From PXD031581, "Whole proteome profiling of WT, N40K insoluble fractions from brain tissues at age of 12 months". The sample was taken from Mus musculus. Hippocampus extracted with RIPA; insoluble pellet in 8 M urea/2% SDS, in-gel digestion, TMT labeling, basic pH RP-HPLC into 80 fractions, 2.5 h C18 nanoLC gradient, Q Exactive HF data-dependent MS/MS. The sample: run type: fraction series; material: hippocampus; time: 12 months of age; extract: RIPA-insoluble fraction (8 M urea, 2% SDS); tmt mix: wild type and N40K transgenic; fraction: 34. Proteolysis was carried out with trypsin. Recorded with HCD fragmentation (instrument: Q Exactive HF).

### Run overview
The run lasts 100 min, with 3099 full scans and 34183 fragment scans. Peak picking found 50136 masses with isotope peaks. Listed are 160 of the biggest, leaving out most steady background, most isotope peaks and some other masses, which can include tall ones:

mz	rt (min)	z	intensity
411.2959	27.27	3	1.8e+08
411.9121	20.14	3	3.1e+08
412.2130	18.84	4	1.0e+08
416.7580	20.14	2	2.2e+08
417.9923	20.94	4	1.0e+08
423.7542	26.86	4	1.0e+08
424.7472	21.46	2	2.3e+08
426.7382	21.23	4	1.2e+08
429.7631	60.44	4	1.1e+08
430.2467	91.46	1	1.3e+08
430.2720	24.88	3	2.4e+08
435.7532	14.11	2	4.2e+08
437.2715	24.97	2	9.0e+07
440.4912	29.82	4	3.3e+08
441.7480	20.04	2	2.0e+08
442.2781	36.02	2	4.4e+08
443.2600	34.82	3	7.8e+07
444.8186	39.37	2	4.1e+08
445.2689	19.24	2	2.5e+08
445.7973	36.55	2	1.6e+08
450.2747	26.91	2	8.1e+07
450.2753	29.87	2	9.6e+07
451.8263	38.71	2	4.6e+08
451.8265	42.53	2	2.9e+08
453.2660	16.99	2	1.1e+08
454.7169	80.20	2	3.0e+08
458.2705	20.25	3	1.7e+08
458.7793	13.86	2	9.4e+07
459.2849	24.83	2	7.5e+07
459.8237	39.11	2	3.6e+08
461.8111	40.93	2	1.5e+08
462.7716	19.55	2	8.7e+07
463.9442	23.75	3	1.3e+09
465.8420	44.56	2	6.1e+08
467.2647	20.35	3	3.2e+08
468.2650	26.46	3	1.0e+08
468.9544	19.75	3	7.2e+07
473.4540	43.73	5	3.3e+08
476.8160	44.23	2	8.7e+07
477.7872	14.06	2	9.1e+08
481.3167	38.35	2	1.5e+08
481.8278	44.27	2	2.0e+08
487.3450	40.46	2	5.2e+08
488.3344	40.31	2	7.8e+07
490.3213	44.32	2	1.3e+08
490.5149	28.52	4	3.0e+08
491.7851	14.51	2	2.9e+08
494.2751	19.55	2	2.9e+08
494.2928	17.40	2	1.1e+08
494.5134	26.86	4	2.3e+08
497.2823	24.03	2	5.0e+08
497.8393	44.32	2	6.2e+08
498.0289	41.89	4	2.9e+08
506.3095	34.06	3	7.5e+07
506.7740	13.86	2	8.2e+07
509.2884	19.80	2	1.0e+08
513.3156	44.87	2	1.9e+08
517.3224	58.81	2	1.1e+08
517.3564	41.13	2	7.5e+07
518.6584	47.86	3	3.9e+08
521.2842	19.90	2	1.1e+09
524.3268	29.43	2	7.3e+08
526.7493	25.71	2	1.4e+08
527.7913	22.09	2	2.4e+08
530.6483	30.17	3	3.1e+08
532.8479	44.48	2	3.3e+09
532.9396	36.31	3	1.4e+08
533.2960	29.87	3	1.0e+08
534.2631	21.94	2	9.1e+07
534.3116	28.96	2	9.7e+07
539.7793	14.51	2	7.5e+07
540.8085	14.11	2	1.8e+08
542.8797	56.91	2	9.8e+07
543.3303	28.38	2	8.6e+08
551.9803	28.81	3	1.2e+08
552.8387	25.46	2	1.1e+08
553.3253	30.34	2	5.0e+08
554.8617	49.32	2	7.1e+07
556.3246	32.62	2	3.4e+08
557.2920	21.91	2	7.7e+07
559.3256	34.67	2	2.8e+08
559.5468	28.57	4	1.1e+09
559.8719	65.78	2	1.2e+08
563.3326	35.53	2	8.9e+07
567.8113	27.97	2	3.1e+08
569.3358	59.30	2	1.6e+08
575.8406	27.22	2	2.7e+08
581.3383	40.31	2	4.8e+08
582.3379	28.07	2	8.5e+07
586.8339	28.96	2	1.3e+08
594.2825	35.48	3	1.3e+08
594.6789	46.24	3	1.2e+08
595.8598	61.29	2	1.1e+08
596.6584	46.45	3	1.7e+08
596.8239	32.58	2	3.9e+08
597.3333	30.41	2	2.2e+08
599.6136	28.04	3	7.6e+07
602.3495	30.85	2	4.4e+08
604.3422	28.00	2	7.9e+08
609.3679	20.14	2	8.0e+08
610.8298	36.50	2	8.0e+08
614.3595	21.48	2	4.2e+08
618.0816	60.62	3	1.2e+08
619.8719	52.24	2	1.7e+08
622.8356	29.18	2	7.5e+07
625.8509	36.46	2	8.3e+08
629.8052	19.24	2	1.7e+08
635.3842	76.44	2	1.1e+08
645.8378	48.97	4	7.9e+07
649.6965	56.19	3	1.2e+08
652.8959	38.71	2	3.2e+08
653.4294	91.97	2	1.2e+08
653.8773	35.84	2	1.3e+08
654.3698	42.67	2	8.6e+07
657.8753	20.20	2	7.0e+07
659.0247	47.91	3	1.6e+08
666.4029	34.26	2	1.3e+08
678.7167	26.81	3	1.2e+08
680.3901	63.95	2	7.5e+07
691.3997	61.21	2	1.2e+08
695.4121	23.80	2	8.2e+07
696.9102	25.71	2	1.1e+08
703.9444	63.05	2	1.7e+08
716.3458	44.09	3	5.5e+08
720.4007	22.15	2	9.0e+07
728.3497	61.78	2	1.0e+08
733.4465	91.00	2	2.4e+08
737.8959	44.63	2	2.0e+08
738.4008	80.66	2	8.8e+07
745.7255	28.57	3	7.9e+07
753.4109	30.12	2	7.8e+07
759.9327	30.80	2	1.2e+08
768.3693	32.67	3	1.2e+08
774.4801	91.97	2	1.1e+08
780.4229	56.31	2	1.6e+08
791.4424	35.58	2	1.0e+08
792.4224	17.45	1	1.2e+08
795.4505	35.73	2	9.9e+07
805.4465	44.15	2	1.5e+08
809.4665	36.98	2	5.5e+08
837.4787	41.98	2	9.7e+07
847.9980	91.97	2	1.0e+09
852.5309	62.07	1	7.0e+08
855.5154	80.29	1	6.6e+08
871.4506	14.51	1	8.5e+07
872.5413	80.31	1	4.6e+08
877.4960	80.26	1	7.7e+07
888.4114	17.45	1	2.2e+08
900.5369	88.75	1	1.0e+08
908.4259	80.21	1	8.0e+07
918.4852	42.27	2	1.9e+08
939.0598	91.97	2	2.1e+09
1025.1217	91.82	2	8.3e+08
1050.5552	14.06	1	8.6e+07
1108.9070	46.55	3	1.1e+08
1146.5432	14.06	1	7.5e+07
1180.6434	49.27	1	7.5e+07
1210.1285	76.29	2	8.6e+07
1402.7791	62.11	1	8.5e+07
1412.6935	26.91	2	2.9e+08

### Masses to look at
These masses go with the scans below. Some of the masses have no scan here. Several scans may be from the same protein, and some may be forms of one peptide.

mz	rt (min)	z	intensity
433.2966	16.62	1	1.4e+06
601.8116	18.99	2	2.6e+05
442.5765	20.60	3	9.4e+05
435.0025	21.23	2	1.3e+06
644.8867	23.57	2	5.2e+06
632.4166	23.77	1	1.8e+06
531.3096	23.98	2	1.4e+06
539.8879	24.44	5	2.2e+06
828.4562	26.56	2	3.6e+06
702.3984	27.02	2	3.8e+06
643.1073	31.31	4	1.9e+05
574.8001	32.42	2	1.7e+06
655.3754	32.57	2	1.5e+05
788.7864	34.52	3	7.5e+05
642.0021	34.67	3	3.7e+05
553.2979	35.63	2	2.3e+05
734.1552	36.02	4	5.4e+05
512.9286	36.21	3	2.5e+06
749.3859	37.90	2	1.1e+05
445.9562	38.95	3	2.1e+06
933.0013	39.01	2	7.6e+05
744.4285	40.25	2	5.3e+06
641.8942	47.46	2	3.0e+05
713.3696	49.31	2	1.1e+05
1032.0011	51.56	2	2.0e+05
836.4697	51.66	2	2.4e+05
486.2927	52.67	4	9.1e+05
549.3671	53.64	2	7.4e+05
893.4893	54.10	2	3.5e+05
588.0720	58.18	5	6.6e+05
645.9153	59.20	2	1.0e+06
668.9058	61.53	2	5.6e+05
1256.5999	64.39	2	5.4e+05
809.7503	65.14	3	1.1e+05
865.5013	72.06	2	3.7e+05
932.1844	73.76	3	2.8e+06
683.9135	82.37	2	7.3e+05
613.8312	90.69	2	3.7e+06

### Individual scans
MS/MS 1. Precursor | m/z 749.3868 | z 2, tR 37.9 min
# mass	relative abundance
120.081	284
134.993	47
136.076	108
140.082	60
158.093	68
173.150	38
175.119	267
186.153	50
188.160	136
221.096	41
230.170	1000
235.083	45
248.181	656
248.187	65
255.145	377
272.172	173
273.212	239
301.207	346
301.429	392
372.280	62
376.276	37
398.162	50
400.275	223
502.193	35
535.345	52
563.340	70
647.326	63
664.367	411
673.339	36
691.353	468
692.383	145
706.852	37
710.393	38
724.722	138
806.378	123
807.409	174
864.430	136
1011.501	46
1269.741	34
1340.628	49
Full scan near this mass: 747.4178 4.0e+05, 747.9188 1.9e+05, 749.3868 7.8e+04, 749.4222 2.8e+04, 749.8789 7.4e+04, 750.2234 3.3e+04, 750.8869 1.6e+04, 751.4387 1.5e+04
Interpreted peaks: 120.08 = F immonium, 136.08 = Y immonium, 158.09 = y1-NH3, 175.12 = y1, 230.17 = tag ion, 255.15 = y2-NH3, 272.17 = y2, 273.21 = a1, 301.21 = b1, 372.28 = a2, 400.28 = b2, 535.35 = a3, 563.34 = b3, 673.34 = y6-H2O, 691.35 = y6, 692.38 = b4, 806.38 = y7, 807.41 = b5, 864.43 = b6, 1011.50 = b7
Candidate: [TMT6plex]-AVYEN[Deamidated]GFNTPR
Chance of being right: 99%
Also possible: none close

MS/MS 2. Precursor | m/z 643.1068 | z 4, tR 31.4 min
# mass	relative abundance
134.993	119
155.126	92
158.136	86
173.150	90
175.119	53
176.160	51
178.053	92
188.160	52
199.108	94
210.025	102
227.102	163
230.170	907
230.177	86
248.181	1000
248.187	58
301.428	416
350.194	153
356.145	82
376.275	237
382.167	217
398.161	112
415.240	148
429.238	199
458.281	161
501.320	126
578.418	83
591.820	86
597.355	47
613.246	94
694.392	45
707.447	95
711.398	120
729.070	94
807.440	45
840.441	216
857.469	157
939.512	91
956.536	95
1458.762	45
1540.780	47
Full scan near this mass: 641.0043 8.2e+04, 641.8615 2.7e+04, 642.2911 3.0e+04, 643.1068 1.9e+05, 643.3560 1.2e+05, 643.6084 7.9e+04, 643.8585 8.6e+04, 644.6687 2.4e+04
Interpreted peaks: 230.17 = tag ion, 356.15 = internal PEE, 376.28 = y1, 429.24 = b5²⁺, 458.28 = b2, 501.32 = y4²⁺, 591.82 = b8²⁺, 597.36 = b3-NH3, 613.25 = internal PEEQE, 694.39 = y7²⁺, 711.40 = b4-NH3, 807.44 = y9²⁺, 840.44 = b5-NH3, 857.47 = b5, 939.51 = b6-NH3, 956.54 = b6
Candidate: [TMT6plex]-IDRNEVPEEQEHMK[TMT6plex]K[TMT6plex]
Chance of being right: 90%
Also possible: none close

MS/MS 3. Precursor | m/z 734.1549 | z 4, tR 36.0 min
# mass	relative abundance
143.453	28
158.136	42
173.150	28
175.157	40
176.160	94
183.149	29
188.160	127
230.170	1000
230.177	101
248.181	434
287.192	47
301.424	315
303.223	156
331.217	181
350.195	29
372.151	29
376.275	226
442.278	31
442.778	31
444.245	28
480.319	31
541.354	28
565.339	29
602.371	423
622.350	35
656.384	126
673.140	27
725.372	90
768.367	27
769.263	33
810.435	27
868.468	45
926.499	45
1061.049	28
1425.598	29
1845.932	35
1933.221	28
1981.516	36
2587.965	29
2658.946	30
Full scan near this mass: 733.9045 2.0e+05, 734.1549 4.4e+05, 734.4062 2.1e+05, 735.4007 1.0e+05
Interpreted peaks: 230.17 = tag ion, 303.22 = a1, 331.22 = b1, 372.15 = internal ENQ, 376.28 = y1, 480.32 = y4²⁺, 541.35 = b3, 602.37 = y3, 622.35 = b7²⁺, 656.38 = b4
Candidate: [TMT6plex]-TPLDK[TMT6plex]DDTENQEEK[TMT6plex]PEK[TMT6plex] via the M+1 peak
Chance of being right: 80%
Also possible: [TMT6plex]-TPLDK[TMT6plex]DDTEN[Deamidated]QEEK[TMT6plex]PEK[TMT6plex] (confidence 5%)
The extra dalton could be deamidation or an isotope peak.

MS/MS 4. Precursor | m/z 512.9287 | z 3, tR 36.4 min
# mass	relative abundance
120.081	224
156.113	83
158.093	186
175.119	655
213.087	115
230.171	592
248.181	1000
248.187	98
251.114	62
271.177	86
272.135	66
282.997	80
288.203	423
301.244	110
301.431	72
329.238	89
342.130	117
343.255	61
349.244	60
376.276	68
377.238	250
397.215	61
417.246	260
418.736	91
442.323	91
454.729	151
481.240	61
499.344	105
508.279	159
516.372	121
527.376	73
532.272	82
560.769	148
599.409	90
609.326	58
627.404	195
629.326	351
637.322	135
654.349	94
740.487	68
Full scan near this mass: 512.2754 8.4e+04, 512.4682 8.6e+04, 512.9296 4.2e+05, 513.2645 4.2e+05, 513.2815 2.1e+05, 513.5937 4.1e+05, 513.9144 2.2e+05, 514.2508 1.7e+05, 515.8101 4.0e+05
Interpreted peaks: 120.08 = F immonium, 158.09 = y1-NH3, 175.12 = y1, 213.09 = internal DP, 230.17 = tag ion, 271.18 = y2-NH3, 272.14 = internal RD, 288.20 = y2, 342.13 = internal PDE, 349.24 = a1, 377.24 = b1, 397.22 = b4²⁺, 417.25 = y3, 454.73 = b5²⁺, 508.28 = b2, 532.27 = y4, 560.77 = b7²⁺, 609.33 = a3, 629.33 = y5, 637.32 = b3
Candidate: [TMT6plex]-FMERDPDELR
Chance of being right: 99%
Also possible: none close

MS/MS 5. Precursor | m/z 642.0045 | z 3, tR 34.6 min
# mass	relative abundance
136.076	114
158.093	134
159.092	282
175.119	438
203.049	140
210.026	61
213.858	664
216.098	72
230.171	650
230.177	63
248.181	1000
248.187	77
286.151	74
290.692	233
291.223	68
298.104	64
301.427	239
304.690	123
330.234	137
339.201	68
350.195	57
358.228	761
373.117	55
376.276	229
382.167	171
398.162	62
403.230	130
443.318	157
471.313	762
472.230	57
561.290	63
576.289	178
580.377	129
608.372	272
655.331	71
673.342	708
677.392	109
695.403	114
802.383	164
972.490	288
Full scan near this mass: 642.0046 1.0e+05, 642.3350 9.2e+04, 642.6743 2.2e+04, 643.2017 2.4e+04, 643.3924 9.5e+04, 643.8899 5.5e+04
Interpreted peaks: 158.09 = y1-NH3, 159.09 = W immonium, 175.12 = y1, 216.10 = internal SQ, 230.17 = tag ion, 286.15 = y2-NH3, 304.69 = b3²⁺, 330.23 = a1, 339.20 = b4-H2O²⁺, 358.23 = b1, 403.23 = b5-H2O²⁺, 443.32 = a2, 471.31 = b2, 472.23 = y3-NH3, 576.29 = y4, 580.38 = a3, 608.37 = b3, 655.33 = y5-H2O, 673.34 = y5, 677.39 = b4-H2O, 695.40 = b4, 802.38 = y6, 972.49 = y8
Candidate: [TMT6plex]-QLHSQEGIEPSWQR
Chance of being right: 99%
Also possible: none close

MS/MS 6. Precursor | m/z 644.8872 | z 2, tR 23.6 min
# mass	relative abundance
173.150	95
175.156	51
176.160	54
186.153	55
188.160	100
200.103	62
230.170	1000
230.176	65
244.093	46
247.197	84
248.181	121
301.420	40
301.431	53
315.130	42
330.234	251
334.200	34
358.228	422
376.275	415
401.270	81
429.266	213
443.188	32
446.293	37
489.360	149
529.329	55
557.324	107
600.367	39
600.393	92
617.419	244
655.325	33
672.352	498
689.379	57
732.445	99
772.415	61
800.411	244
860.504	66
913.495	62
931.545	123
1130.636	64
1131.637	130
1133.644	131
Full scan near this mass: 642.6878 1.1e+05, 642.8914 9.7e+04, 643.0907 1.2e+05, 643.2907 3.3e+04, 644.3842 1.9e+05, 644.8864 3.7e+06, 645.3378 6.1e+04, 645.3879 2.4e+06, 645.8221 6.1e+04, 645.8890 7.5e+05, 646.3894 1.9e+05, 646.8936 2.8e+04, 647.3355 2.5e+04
Interpreted peaks: 200.10 = internal AQ, 230.17 = tag ion, 244.09 = internal QD, 315.13 = internal AQD, 330.23 = a1, 358.23 = b1, 376.28 = y1, 401.27 = a2, 429.27 = b2, 443.19 = internal AQDQ, 489.36 = y2, 529.33 = a3, 557.32 = b3, 600.39 = y3-NH3, 617.42 = y3, 655.33 = b4-NH3, 672.35 = b4, 732.45 = y4, 772.42 = a5, 800.41 = b5, 860.50 = y5, 913.50 = b6, 931.55 = y6
Candidate: [TMT6plex]-QAQDQIK[TMT6plex]
Chance of being right: 99%
Also possible: none close

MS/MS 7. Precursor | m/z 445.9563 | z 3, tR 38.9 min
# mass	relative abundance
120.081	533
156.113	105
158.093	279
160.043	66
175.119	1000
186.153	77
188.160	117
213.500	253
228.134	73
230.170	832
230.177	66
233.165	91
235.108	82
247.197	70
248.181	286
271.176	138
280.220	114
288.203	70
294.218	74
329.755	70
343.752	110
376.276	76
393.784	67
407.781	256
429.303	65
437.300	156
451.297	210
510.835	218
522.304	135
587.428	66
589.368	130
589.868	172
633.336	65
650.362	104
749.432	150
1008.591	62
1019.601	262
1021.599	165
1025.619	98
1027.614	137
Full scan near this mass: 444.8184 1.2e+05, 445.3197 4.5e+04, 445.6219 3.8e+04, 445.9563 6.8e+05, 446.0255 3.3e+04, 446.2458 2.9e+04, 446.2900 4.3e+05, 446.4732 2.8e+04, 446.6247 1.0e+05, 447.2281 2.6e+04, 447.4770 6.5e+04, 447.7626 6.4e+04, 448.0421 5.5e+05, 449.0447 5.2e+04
Interpreted peaks: 120.08 = F immonium, 158.09 = y1-NH3, 175.12 = y1, 228.13 = internal VQ, 230.17 = tag ion, 235.11 = internal SF, 271.18 = y2-NH3, 288.20 = y2, 294.22 = b1²⁺, 343.75 = b2²⁺, 407.78 = b3²⁺, 451.30 = b4²⁺, 522.30 = y4, 587.43 = b1, 633.34 = y5-NH3, 650.36 = y5, 749.43 = y6
Candidate: [TMT6plex]-K[TMT6plex]VQSFLR
Chance of being right: 99%
Also possible: none close

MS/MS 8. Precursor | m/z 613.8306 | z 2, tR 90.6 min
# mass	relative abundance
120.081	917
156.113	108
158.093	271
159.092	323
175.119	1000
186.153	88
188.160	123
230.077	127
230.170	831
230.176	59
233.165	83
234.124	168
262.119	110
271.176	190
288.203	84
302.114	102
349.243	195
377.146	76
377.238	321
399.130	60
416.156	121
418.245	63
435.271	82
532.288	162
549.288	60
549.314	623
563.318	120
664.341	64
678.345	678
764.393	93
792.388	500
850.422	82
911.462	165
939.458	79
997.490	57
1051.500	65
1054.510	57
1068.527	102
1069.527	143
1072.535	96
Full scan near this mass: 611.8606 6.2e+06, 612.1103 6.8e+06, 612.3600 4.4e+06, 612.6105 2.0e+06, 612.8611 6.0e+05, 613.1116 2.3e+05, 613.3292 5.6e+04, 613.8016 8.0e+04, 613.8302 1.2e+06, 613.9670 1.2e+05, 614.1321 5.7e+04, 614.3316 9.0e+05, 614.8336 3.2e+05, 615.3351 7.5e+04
Interpreted peaks: 120.08 = F immonium, 158.09 = y1-NH3, 159.09 = W immonium, 175.12 = y1, 230.08 = internal DN, 230.17 = tag ion, 234.12 = internal NF-CO, 262.12 = internal NF, 271.18 = y2-NH3, 288.20 = y2, 302.11 = internal WD, 349.24 = a1, 377.15 = internal DNF, 377.24 = b1, 416.16 = internal WDN, 418.25 = y3-NH3, 435.27 = y3, 532.29 = y4-NH3, 549.31 = y4, 563.32 = b2, 664.34 = y5, 678.35 = b3, 764.39 = a4, 792.39 = b4, 850.42 = y6, 911.46 = a5, 939.46 = b5
Candidate: [TMT6plex]-FWDNFLR
Chance of being right: 99%
Also possible: none close

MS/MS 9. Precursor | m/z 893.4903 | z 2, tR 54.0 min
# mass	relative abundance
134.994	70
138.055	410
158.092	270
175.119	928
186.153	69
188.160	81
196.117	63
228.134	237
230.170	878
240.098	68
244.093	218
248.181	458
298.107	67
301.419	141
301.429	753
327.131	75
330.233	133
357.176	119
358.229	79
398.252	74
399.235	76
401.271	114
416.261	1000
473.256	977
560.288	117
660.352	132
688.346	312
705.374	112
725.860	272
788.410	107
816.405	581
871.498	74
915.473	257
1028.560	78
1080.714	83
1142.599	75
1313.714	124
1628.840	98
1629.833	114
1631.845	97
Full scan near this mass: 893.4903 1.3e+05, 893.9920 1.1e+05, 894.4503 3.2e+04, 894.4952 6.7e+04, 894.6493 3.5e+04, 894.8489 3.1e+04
Interpreted peaks: 158.09 = y1-NH3, 175.12 = y1, 228.13 = internal QV, 230.17 = tag ion, 244.09 = internal DQ, 330.23 = a2, 357.18 = internal IDQ, 358.23 = b2, 398.25 = y3-H2O, 399.24 = y3-NH3, 416.26 = y3, 473.26 = b3, 560.29 = b4, 660.35 = a5, 688.35 = b5, 788.41 = a6, 816.41 = b6, 871.50 = y7, 915.47 = b7, 1028.56 = b8, 1142.60 = b9, 1313.71 = y11
Candidate: [TMT6plex]-GADSQQVINIDQLR
Chance of being right: 99%
Also possible: none close

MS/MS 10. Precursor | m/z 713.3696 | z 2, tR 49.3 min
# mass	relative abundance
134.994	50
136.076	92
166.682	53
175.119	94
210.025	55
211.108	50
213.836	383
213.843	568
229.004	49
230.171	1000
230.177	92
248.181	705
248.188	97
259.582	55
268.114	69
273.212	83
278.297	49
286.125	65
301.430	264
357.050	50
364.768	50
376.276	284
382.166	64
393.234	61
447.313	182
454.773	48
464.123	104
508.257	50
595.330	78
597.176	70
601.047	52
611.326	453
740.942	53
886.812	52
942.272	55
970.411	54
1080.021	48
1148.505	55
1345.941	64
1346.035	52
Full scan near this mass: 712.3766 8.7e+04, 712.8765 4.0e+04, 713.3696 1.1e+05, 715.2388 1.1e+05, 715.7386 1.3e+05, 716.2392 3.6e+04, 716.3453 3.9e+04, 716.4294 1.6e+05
Interpreted peaks: none made
Candidate: unassigned

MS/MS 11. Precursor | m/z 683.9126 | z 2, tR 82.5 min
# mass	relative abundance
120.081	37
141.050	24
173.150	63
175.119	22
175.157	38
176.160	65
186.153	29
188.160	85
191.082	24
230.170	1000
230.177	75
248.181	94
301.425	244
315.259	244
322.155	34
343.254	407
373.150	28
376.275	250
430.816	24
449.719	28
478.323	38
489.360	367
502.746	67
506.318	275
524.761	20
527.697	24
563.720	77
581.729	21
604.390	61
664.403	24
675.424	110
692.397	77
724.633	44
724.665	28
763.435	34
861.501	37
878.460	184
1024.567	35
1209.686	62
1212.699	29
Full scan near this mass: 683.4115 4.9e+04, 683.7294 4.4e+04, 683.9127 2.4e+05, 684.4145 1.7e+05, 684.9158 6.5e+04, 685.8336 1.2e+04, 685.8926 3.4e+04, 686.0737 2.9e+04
Interpreted peaks: 230.17 = tag ion, 315.26 = a1, 343.25 = b1, 373.15 = internal WAD, 376.28 = y1, 478.32 = a2, 489.36 = y2, 506.32 = b2, 604.39 = y3, 664.40 = a3, 675.42 = y4, 692.40 = b3, 763.44 = b4, 861.50 = y5, 878.46 = b5, 1024.57 = y6
Candidate: [TMT6plex]-LYWADLK[TMT6plex]
Chance of being right: 99%
Also possible: none close

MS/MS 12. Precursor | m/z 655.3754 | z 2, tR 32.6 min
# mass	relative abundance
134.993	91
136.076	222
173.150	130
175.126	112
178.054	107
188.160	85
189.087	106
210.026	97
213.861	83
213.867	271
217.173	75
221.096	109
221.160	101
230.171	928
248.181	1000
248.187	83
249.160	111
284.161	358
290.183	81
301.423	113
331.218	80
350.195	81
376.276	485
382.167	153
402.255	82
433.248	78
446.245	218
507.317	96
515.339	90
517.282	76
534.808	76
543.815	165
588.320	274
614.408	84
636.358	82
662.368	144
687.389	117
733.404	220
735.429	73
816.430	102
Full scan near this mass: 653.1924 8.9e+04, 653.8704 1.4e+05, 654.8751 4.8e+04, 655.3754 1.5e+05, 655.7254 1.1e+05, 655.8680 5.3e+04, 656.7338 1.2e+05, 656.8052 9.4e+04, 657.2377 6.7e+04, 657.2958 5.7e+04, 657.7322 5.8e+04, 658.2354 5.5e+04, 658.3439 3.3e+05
Interpreted peaks: none made
Candidate: unassigned

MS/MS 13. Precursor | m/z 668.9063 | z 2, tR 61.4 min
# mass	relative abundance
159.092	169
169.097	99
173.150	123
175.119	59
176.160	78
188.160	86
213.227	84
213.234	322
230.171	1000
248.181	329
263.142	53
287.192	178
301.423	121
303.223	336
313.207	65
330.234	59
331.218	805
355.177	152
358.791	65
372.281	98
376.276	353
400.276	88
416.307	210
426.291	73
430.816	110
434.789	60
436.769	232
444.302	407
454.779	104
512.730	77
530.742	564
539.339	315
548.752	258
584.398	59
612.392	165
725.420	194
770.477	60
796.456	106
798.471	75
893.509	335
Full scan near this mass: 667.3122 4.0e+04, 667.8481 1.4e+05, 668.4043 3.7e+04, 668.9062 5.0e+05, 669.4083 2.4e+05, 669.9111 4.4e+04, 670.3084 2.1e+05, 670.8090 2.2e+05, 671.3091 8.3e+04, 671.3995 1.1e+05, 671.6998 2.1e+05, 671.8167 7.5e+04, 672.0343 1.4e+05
Interpreted peaks: 159.09 = W immonium, 169.10 = internal PA, 230.17 = tag ion, 303.22 = a1, 331.22 = b1, 355.18 = internal PAW, 376.28 = y1, 416.31 = a2, 426.29 = b2-H2O, 444.30 = b2, 539.34 = y2, 584.40 = a4, 612.39 = b4, 725.42 = y3, 770.48 = a5, 796.46 = y4, 798.47 = b5, 893.51 = y5
Candidate: [TMT6plex]-TLPAWYK[TMT6plex]
Chance of being right: 99%
Also possible: none close

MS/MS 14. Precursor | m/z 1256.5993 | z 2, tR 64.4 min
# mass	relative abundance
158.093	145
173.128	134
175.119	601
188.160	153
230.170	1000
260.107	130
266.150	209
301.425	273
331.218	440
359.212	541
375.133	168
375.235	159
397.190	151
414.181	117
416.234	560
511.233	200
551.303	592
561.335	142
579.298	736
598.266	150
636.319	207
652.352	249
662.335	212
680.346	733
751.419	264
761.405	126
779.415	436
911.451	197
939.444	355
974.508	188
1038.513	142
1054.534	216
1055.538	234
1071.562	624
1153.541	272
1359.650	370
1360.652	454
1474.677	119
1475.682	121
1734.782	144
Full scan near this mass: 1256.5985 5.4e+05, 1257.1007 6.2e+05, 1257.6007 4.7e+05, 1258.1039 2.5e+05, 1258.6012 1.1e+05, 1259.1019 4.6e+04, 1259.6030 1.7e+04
Interpreted peaks: 158.09 = y1-NH3, 175.12 = y1, 230.17 = tag ion, 260.11 = internal VC[Carbamidomethyl], 266.15 = internal PPA, 331.22 = a1, 359.21 = b1, 375.13 = internal C[Carbamidomethyl]VD, 375.24 = y3, 397.19 = internal PPAM, 414.18 = internal PAMN, 416.23 = b2, 511.23 = internal PPAMN, 551.30 = a3, 561.34 = y5, 579.30 = b3, 598.27 = internal PPAMNS, 652.35 = a4, 662.34 = b4-H2O, 680.35 = b4, 751.42 = a5, 761.41 = b5-H2O, 779.42 = b5, 911.45 = a6, 939.44 = b6, 974.51 = y9, 1038.51 = b7, 1054.53 = y10-NH3, 1055.54 = y10-NH3 iso1, 1071.56 = y10, 1153.54 = b8, 1359.65 = y12, 1360.65 = y12 iso1, 1474.68 = y13, 1475.68 = y13 iso1
Candidate: [TMT6plex]-EGYTVC[Carbamidomethyl]VDC[Carbamidomethyl]QPPAMNSVSLR
Chance of being right: 99%
Also possible: none close

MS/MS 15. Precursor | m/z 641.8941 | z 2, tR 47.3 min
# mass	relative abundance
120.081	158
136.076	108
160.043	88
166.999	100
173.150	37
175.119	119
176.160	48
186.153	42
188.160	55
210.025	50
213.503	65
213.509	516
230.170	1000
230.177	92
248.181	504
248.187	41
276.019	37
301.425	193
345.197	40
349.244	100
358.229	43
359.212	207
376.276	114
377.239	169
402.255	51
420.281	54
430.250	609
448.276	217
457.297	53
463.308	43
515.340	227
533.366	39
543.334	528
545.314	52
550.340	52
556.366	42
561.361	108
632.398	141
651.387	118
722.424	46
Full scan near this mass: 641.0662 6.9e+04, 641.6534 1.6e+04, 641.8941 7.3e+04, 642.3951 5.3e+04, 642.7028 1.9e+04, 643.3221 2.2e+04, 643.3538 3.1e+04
Interpreted peaks: 120.08 = F immonium, 230.17 = tag ion, 349.24 = a1, 376.28 = y1, 377.24 = b1, 420.28 = a2, 448.28 = b2, 463.31 = y2, 533.37 = a3, 550.34 = y3, 561.36 = b3, 632.40 = b4, 651.39 = y4, 722.42 = y5
Candidate: [TMT6plex]-FALATSSK[TMT6plex]
Chance of being right: 99%
Also possible: none close

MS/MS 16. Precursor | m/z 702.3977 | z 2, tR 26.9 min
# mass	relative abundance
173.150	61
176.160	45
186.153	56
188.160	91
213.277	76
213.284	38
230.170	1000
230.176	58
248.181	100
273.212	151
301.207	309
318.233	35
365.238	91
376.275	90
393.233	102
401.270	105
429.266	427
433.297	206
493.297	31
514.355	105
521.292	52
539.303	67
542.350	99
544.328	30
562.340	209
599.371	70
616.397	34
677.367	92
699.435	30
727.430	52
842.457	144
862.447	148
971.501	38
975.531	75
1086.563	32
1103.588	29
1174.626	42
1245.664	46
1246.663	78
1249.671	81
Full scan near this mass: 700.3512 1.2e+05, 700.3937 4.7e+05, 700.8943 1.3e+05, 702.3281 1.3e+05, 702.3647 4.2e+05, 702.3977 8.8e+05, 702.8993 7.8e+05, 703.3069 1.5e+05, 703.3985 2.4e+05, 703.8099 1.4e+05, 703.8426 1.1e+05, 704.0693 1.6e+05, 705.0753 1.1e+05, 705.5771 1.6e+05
Interpreted peaks: 230.17 = tag ion, 273.21 = a1, 301.21 = b1, 376.28 = y1, 401.27 = a2, 429.27 = b2, 433.30 = y2, 514.36 = a3, 542.35 = b3, 544.33 = y3-H2O, 562.34 = y3, 599.37 = b4, 677.37 = y4, 699.44 = a5, 727.43 = b5, 842.46 = b6, 862.45 = y6, 971.50 = b7, 975.53 = y7, 1086.56 = y8-NH3, 1103.59 = y8
Candidate: [TMT6plex]-AQLGQDEGK[TMT6plex]
Chance of being right: 99%
Also possible: none close

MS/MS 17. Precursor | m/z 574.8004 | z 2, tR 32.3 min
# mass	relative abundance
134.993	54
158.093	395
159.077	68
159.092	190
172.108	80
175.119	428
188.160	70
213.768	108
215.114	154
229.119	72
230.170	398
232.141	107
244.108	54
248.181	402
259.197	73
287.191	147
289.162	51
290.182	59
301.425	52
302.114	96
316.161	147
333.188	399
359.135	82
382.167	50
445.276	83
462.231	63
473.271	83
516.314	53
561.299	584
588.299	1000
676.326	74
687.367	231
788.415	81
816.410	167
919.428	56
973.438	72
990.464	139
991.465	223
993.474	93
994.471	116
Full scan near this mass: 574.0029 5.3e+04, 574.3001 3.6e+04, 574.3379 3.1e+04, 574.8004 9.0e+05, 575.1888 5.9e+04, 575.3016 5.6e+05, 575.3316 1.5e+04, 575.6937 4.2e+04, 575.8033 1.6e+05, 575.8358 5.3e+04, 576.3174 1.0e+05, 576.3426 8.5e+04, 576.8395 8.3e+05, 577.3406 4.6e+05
Interpreted peaks: 158.09 = y1-NH3, 159.08 = internal TG, 159.09 = W immonium, 175.12 = y1, 215.11 = y2-NH3, 229.12 = internal VE, 230.17 = tag ion, 232.14 = y2, 259.20 = a1, 287.19 = b1, 302.11 = internal WD, 316.16 = y3-NH3, 333.19 = y3, 445.28 = a2, 462.23 = y4, 473.27 = b2, 561.30 = y5, 588.30 = b3, 676.33 = y6, 687.37 = b4, 788.42 = a5, 816.41 = b5
Candidate: [TMT6plex]-GWDVETGR
Chance of being right: 99%
Also possible: none close

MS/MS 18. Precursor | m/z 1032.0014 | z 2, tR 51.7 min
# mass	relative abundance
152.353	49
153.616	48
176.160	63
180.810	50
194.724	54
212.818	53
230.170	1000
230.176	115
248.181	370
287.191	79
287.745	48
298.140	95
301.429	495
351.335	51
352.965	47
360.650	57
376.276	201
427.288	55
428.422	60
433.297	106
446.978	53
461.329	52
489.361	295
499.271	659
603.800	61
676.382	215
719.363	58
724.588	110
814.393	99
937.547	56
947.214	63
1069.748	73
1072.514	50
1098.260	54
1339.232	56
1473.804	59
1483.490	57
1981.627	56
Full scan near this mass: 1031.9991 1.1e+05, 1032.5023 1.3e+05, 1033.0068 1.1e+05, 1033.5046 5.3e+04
Interpreted peaks: 230.17 = tag ion, 287.19 = b1, 376.28 = y1, 433.30 = y2, 499.27 = b3, 676.38 = y5, 814.39 = b5
Candidate: [TMT6plex]-GPDWEWGSQDGGEGK[TMT6plex]
Chance of being right: 90%
Also possible: none close

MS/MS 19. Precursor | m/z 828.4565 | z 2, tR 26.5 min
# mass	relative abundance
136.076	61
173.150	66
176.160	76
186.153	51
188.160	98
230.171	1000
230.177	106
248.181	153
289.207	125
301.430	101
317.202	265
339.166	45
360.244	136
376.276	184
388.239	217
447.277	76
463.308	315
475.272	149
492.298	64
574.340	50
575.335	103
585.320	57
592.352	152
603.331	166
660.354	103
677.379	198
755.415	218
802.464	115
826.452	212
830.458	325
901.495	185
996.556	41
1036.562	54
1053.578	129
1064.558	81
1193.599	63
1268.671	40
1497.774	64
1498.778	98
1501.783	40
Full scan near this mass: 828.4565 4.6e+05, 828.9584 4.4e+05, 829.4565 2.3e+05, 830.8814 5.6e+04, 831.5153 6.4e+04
Interpreted peaks: 136.08 = Y immonium, 230.17 = tag ion, 289.21 = a1, 317.20 = b1, 360.24 = a2, 376.28 = y1, 388.24 = b2, 447.28 = a3, 463.31 = y2, 475.27 = b3, 574.34 = y3-H2O, 575.34 = a4, 585.32 = b4-H2O, 592.35 = y3, 603.33 = b4, 660.35 = b5, 755.42 = y4, 802.46 = a6, 826.45 = y5, 830.46 = b6, 901.50 = b7, 996.56 = y6, 1036.56 = a8, 1053.58 = y7, 1064.56 = b8, 1193.60 = b9, 1268.67 = y9
Candidate: [TMT6plex]-SASQGK[Acetyl]AYESK[TMT6plex]
Chance of being right: 90%
Also possible: none close

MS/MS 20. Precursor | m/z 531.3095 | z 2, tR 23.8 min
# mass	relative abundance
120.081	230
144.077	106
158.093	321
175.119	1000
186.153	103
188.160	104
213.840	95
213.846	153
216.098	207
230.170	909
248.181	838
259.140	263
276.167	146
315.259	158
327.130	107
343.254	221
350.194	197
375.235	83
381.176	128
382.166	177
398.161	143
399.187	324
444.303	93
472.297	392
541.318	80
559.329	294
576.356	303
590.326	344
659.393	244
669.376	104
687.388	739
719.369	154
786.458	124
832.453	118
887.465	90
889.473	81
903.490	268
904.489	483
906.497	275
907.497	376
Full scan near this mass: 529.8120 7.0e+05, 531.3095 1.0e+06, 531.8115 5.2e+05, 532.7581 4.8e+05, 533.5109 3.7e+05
Interpreted peaks: 158.09 = y1-NH3, 175.12 = y1, 216.10 = internal SQ, 230.17 = tag ion, 259.14 = y2-NH3, 276.17 = y2, 315.26 = a1, 343.25 = b1, 375.24 = y3, 444.30 = a2, 472.30 = b2, 541.32 = b3-H2O, 559.33 = b3, 590.33 = y5, 659.39 = a4, 669.38 = b4-H2O, 687.39 = b4, 719.37 = y6, 786.46 = b5
Candidate: [TMT6plex]-LESQVTR
Chance of being right: 90%
Also possible: none close

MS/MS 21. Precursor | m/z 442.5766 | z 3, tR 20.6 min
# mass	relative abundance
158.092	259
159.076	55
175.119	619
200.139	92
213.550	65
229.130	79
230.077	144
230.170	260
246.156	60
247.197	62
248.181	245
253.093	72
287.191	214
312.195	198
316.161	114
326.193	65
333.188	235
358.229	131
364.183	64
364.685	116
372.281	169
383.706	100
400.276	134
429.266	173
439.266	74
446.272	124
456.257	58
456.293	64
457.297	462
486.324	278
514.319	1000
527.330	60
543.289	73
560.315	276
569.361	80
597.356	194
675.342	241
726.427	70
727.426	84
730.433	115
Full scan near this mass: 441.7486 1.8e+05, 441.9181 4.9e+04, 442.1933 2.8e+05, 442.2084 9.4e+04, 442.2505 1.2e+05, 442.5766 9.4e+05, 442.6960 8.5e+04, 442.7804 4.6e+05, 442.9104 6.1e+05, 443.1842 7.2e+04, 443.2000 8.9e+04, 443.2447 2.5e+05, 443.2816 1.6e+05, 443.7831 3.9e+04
Interpreted peaks: 158.09 = y1-NH3, 159.08 = internal SA, 175.12 = y1, 229.13 = y2-NH3, 230.08 = internal DN, 230.17 = tag ion, 246.16 = y2, 253.09 = internal HD, 287.19 = b1, 316.16 = y3-NH3, 326.19 = b5²⁺, 333.19 = y3, 372.28 = a2, 383.71 = b6²⁺, 400.28 = b2, 446.27 = y4, 457.30 = b3, 486.32 = a4, 514.32 = b4, 543.29 = y5-NH3, 560.32 = y5, 675.34 = y6
Candidate: [TMT6plex]-GIGGHDNISAR
Chance of being right: 99%
Also possible: none close

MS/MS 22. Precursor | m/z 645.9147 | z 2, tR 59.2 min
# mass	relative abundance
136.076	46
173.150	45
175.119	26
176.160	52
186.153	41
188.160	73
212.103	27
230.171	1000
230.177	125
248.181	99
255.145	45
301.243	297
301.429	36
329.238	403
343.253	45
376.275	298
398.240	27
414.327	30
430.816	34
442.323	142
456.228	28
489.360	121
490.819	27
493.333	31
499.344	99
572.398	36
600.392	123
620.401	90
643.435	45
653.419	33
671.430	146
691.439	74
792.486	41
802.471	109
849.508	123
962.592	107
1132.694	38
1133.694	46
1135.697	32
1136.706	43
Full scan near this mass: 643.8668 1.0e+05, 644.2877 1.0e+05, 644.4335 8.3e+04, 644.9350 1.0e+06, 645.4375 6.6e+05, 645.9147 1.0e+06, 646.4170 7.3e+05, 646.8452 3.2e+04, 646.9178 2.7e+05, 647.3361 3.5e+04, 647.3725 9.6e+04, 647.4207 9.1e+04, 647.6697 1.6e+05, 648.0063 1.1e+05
Interpreted peaks: 230.17 = tag ion, 301.24 = a1, 329.24 = b1, 376.28 = y1, 414.33 = a2, 442.32 = b2, 489.36 = y2, 499.34 = b3, 572.40 = a4, 600.39 = b4, 620.40 = y3, 643.44 = a5, 653.42 = b5-H2O, 671.43 = b5, 691.44 = y4, 792.49 = y5, 802.47 = b6, 849.51 = y6, 962.59 = y7
Candidate: [TMT6plex]-VIGTAMIK[TMT6plex]
Chance of being right: 99%
Also possible: none close

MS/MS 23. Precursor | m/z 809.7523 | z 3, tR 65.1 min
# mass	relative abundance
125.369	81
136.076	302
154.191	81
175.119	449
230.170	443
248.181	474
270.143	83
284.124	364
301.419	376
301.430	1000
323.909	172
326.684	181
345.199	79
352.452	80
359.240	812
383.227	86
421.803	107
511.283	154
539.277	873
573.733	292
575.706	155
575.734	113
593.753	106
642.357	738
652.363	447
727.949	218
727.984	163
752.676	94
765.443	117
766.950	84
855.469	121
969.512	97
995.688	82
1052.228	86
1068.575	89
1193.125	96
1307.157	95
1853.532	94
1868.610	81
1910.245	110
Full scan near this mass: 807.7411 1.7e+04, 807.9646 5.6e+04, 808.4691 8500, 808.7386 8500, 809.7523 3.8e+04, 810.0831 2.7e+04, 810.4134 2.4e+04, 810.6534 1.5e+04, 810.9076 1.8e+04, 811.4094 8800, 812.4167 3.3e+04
Interpreted peaks: 136.08 = Y immonium, 175.12 = y1, 230.17 = tag ion, 270.14 = b3²⁺, 284.12 = internal PAD, 326.68 = b4²⁺, 345.20 = b1, 359.24 = y3, 383.23 = b5²⁺, 511.28 = a3, 539.28 = b3, 642.36 = y6, 652.36 = b4, 765.44 = b5, 855.47 = y8, 969.51 = y9, 1068.58 = y10
Candidate: [TMT6plex]-DGHLLVDGC[Carbamidomethyl]YVNNVPADIAR
Chance of being right: 99%
Also possible: none close

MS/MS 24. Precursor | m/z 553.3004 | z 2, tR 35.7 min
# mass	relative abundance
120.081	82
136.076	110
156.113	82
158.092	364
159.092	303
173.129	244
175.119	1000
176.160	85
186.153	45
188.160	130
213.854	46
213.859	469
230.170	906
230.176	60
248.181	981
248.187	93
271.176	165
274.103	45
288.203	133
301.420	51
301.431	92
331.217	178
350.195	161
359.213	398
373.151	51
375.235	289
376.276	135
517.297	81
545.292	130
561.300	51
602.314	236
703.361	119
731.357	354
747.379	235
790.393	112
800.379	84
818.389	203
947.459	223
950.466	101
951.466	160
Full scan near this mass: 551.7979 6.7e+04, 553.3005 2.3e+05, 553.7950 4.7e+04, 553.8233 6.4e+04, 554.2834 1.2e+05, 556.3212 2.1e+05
Interpreted peaks: 158.09 = y1-NH3, 159.09 = W immonium, 175.12 = y1, 230.17 = tag ion, 271.18 = y2-NH3, 274.10 = internal GES, 288.20 = y2, 331.22 = a1, 359.21 = b1, 373.15 = internal WGE, 375.24 = y3, 517.30 = a2, 545.29 = b2, 561.30 = y5, 602.31 = b3, 703.36 = a4, 731.36 = b4, 747.38 = y6, 790.39 = a5, 800.38 = b5-H2O, 818.39 = b5
Candidate: [TMT6plex]-EWGESLR
Chance of being right: 90%
Also possible: none close

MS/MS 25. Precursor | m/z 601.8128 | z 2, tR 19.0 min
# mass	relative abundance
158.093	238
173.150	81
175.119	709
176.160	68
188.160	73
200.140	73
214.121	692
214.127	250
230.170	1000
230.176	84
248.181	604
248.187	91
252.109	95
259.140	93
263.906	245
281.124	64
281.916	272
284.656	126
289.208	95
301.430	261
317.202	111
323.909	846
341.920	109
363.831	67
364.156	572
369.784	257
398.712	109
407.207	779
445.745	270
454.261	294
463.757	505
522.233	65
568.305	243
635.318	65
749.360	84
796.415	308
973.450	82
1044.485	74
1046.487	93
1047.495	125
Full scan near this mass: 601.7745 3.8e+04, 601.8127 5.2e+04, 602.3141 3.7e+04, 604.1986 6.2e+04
Interpreted peaks: 158.09 = y1-NH3, 175.12 = y1, 230.17 = tag ion, 259.14 = y2-NH3, 289.21 = a1, 317.20 = b1, 398.71 = b5²⁺, 407.21 = y3, 454.26 = b2, 522.23 = y4, 568.31 = b3, 635.32 = y5, 749.36 = y6, 796.42 = b5
Candidate: [TMT6plex]-SHNLDMTR
Chance of being right: 99%
Also possible: none close

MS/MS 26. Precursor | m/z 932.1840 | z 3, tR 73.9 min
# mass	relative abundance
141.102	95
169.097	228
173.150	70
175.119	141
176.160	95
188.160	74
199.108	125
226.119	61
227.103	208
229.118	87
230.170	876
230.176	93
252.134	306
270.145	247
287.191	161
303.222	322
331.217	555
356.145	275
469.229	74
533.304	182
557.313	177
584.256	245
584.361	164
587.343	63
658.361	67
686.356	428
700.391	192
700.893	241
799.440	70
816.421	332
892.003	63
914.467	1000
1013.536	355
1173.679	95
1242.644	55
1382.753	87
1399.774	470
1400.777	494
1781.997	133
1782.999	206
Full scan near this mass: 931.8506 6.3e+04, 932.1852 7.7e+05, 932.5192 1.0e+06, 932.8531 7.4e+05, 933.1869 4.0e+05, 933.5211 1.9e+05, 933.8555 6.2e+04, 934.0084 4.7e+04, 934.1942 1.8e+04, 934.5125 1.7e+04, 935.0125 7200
Interpreted peaks: 141.10 = internal PA-CO, 169.10 = internal PA, 175.12 = y1, 199.11 = internal PE-CO, 227.10 = internal PE, 229.12 = internal ID, 230.17 = tag ion, 252.13 = internal PAT-H2O, 270.15 = internal PAT, 303.22 = a1, 331.22 = b1, 356.15 = internal PEE, 469.23 = internal PEEI, 533.30 = y5, 557.31 = b3, 584.26 = internal PEEID, 584.36 = internal PEK[TMT6plex], 587.34 = y9²⁺, 658.36 = a4, 686.36 = b4, 700.39 = y11²⁺, 700.89 = y11²⁺ iso1, 799.44 = b5, 816.42 = y8, 914.47 = b6, 1013.54 = b7, 1173.68 = y9, 1382.75 = y11-NH3, 1399.77 = y11, 1400.78 = y11 iso1, 1782.00 = y15, 1783.00 = y15 iso1
Candidate: [TMT6plex]-TPEEIDVPATIPEK[TMT6plex]PGELSASR
Chance of being right: 99%
Also possible: none close

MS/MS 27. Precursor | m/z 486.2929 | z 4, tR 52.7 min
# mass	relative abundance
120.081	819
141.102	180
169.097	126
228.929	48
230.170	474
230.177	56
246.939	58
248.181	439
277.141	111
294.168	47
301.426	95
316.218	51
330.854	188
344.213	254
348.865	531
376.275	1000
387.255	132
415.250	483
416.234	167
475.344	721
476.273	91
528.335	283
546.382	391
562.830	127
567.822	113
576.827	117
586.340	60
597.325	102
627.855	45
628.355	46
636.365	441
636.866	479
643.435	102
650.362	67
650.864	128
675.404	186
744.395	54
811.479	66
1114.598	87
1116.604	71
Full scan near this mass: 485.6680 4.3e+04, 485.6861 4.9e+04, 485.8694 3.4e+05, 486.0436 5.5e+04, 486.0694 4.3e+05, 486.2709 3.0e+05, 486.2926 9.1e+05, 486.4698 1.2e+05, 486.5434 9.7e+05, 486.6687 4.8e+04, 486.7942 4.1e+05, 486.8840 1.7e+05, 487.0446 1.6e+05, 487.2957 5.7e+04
Interpreted peaks: 120.08 = F immonium, 141.10 = internal PA-CO, 169.10 = internal PA, 230.17 = tag ion, 294.17 = internal HR, 316.22 = a1, 344.21 = b1, 376.28 = y1, 387.26 = a2, 415.25 = b2, 475.34 = y2, 476.27 = b6-NH3²⁺, 528.34 = b3, 546.38 = y3, 567.82 = b8-H2O²⁺, 576.83 = b8²⁺, 643.44 = y4, 650.36 = b9²⁺, 675.40 = b4
Candidate: [TMT6plex]-NALFHRPSFPAVK[TMT6plex]
Chance of being right: 99%
Also possible: none close

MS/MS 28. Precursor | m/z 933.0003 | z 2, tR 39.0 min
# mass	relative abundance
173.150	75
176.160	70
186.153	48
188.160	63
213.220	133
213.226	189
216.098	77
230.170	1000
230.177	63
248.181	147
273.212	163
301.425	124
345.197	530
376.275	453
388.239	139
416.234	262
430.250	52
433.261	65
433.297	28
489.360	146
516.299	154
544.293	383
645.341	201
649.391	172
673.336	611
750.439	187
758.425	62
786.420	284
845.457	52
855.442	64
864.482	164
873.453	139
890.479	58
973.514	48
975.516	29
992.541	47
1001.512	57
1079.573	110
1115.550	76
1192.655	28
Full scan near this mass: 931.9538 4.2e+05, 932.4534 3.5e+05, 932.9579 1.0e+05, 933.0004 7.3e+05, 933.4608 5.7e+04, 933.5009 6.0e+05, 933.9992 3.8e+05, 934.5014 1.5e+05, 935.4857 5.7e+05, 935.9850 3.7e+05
Interpreted peaks: 216.10 = internal SQ, 230.17 = tag ion, 345.20 = b1, 376.28 = y1, 388.24 = a2, 416.23 = b2, 489.36 = y2, 516.30 = a3, 544.29 = b3, 645.34 = a4, 649.39 = y3, 673.34 = b4, 750.44 = y4, 758.43 = a5, 786.42 = b5, 845.46 = a6, 855.44 = b6-H2O, 864.48 = y5, 873.45 = b6, 973.51 = a7, 975.52 = y6-NH3, 992.54 = y6, 1001.51 = b7, 1079.57 = y7, 1115.55 = b8, 1192.66 = y8
Candidate: [TMT6plex]-DAQELSQNTC[Carbamidomethyl]IK[TMT6plex]
Chance of being right: 99%
Also possible: none close

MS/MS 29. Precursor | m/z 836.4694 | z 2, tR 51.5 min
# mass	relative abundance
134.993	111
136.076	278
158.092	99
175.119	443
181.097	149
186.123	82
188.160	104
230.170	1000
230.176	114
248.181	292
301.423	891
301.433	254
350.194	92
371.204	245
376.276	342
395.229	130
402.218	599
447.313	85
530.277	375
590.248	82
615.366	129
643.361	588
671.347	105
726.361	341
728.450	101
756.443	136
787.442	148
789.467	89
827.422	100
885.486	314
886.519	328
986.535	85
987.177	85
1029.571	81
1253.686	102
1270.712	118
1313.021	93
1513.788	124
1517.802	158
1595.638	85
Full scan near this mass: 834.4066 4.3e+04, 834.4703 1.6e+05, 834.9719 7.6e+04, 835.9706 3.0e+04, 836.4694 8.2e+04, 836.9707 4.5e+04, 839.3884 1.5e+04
Interpreted peaks: 158.09 = y1-NH3, 175.12 = y1, 230.17 = tag ion, 371.20 = y3-NH3, 402.22 = b2, 530.28 = b3, 615.37 = a4, 643.36 = b4, 671.35 = y6-NH3, 728.45 = a5, 756.44 = b5, 787.44 = y7, 885.49 = b6, 1029.57 = y9, 1253.69 = y11-NH3, 1270.71 = y11
Candidate: [TMT6plex]-GDQILEVNSVNVR
Chance of being right: 99%
Also possible: none close

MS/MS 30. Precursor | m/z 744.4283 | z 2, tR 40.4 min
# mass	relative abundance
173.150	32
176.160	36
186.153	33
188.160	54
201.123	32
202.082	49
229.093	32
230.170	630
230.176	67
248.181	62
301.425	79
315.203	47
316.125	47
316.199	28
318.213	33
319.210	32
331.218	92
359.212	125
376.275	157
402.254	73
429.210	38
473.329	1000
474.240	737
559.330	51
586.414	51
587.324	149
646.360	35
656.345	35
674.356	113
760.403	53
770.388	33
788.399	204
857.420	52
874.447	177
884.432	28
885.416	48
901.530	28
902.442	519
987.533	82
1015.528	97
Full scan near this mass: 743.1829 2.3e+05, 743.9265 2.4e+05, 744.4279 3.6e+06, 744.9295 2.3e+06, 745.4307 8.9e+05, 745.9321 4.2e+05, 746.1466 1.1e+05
Interpreted peaks: 201.12 = internal IS, 202.08 = internal SN, 229.09 = internal NN, 230.17 = tag ion, 316.13 = internal SNN, 331.22 = a1, 359.21 = b1, 376.28 = y1, 429.21 = internal ISNN, 473.33 = y2, 474.24 = b2, 559.33 = a3, 586.41 = y3, 587.32 = b3, 646.36 = a4, 656.35 = b4-H2O, 674.36 = b4, 760.40 = a5, 770.39 = b5-H2O, 788.40 = b5, 874.45 = a6, 884.43 = b6-H2O, 885.42 = b6-NH3, 901.53 = y6, 902.44 = b6, 987.53 = a7, 1015.53 = b7
Candidate: [TMT6plex]-EDISNNIPK[TMT6plex]
Chance of being right: 99%
Also possible: none close

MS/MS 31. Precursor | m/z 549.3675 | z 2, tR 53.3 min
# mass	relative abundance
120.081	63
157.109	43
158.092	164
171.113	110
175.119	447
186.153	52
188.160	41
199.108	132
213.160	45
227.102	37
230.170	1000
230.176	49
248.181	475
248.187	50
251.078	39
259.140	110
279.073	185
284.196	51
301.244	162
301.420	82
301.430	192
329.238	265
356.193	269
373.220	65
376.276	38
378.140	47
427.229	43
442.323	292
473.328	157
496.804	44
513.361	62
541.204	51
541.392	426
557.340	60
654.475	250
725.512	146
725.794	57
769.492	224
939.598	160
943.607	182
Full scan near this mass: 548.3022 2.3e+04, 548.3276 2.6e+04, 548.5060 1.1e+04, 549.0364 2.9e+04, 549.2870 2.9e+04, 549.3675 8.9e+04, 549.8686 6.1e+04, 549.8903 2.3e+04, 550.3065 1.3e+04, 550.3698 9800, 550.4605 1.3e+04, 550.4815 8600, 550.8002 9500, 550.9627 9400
Interpreted peaks: 157.11 = y1-H2O, 158.09 = y1-NH3, 171.11 = internal PT-CO, 175.12 = y1, 199.11 = internal PT, 213.16 = internal LV, 230.17 = tag ion, 259.14 = y2-NH3, 284.20 = internal VLA, 301.24 = a1, 329.24 = b1, 356.19 = y3-NH3, 373.22 = y3, 427.23 = y4-NH3, 442.32 = b2, 541.39 = b3, 557.34 = y5, 654.48 = b4, 725.51 = b5, 769.49 = y7
Candidate: [TMT6plex]-VLVLAPTR
Chance of being right: 99%
Also possible: none close

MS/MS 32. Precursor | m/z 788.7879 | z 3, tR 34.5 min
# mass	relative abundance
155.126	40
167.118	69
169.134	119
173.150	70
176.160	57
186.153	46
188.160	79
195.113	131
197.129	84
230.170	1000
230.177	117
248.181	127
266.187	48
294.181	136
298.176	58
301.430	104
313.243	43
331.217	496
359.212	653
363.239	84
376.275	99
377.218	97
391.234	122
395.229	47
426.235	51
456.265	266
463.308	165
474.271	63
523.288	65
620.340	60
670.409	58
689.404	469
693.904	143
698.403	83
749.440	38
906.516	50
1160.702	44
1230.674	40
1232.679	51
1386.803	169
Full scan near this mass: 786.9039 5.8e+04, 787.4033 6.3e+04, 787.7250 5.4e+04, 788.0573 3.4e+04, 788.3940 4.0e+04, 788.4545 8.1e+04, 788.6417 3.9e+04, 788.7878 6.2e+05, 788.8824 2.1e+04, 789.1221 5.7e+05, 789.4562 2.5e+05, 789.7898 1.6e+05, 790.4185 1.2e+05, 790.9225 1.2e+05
Interpreted peaks: none made
Candidate: no confident match

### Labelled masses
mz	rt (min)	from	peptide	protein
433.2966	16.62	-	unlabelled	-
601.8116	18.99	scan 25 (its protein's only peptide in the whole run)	[TMT6plex]-SHNLDMTR	Ctse (rests on one peptide)
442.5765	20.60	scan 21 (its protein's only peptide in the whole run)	[TMT6plex]-GIGGHDNISAR	Rmc1 (rests on one peptide)
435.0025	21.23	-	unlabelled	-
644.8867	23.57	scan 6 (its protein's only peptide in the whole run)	[TMT6plex]-QAQDQIK[TMT6plex]	Ezr (rests on one peptide)
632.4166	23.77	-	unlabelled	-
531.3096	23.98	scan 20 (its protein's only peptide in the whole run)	[TMT6plex]-LESQVTR	Lrrfip1 (or a close relative) (rests on one peptide)
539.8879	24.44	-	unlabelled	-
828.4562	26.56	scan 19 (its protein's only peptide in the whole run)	[TMT6plex]-SASQGK[Acetyl]AYESK[TMT6plex]	Znf22 (rests on one peptide)
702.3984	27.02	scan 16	[TMT6plex]-AQLGQDEGK[TMT6plex]	Hars1
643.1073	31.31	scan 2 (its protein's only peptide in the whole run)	[TMT6plex]-IDRNEVPEEQEHMK[TMT6plex]K[TMT6plex]	Agpat5 (rests on one peptide)
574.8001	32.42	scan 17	[TMT6plex]-GWDVETGR	Mib2
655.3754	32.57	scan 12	unlabelled	-
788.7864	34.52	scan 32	unlabelled	-
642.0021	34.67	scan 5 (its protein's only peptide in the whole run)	[TMT6plex]-QLHSQEGIEPSWQR	Ubtd1 (rests on one peptide)
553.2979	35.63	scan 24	[TMT6plex]-EWGESLR	Pdzd2
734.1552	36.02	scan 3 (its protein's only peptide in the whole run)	[TMT6plex]-TPLDK[TMT6plex]DDTENQEEK[TMT6plex]PEK[TMT6plex] via the M+1 peak (uncertain)	Chd3 (rests on one peptide)
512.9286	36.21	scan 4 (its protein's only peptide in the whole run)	[TMT6plex]-FMERDPDELR	Uchl3 (or a close relative) (rests on one peptide)
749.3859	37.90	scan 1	[TMT6plex]-AVYEN[Deamidated]GFNTPR	Pxdn
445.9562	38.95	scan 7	[TMT6plex]-K[TMT6plex]VQSFLR	Rasgrf1
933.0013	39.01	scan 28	[TMT6plex]-DAQELSQNTC[Carbamidomethyl]IK[TMT6plex]	Ddx21
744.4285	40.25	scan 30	[TMT6plex]-EDISNNIPK[TMT6plex]	Nifk
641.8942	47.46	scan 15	[TMT6plex]-FALATSSK[TMT6plex]	Pdzd2
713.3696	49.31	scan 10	unlabelled	-
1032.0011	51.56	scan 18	[TMT6plex]-GPDWEWGSQDGGEGK[TMT6plex]	Mib2
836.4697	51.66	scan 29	[TMT6plex]-GDQILEVNSVNVR	Pdzd2
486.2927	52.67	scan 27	[TMT6plex]-NALFHRPSFPAVK[TMT6plex]	Nifk
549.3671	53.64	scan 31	[TMT6plex]-VLVLAPTR	Ddx21 (or a close relative)
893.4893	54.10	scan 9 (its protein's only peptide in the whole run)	[TMT6plex]-GADSQQVINIDQLR	Gatb (rests on one peptide)
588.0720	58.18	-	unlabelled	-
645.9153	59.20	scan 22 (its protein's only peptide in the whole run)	[TMT6plex]-VIGTAMIK[TMT6plex]	Mrps17 (rests on one peptide)
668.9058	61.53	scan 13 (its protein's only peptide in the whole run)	[TMT6plex]-TLPAWYK[TMT6plex]	Gba2 (rests on one peptide)
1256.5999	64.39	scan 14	[TMT6plex]-EGYTVC[Carbamidomethyl]VDC[Carbamidomethyl]QPPAMNSVSLR	Sbspon
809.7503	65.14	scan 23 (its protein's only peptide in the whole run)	[TMT6plex]-DGHLLVDGC[Carbamidomethyl]YVNNVPADIAR	Pnpla6 (rests on one peptide)
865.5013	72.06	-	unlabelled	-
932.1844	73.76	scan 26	[TMT6plex]-TPEEIDVPATIPEK[TMT6plex]PGELSASR	Rasgrf1
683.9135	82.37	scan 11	[TMT6plex]-LYWADLK[TMT6plex]	Tfrc
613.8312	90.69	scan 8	[TMT6plex]-FWDNFLR	Ndufb6

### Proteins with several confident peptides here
- Scans 7 and 26: 2 peptides of Ras-specific guanine nucleotide-releasing factor 1 (Rasgrf1, P27671). These scans cover residues 212-218 and 798-819 of its 1262 residues.
- Scans 15, 24 and 29: 3 peptides of PDZ domain-containing protein 2 (Pdzd2, E9Q1M1). These scans cover residues 778-790, 1006-1013 and 2517-2523 of its 2796 residues.
- Scans 17 and 18: 2 peptides of E3 ubiquitin-protein ligase MIB2 (Mib2, Q8R516). These scans cover residues 166-180 and 189-196 of its 973 residues.
- Scans 27 and 30: 2 peptides of MKI67 FHA domain-interacting nucleolar phosphoprotein (Nifk, Q91VE6). These scans cover residues 137-149 and 231-239 of its 317 residues.
- Scans 28 and 31: 2 peptides of Nucleolar RNA helicase 2 (Ddx21, Q9JIK5). These scans cover residues 335-342 and 522-533 of its 851 residues. 1 of the peptides could also come from a close relative.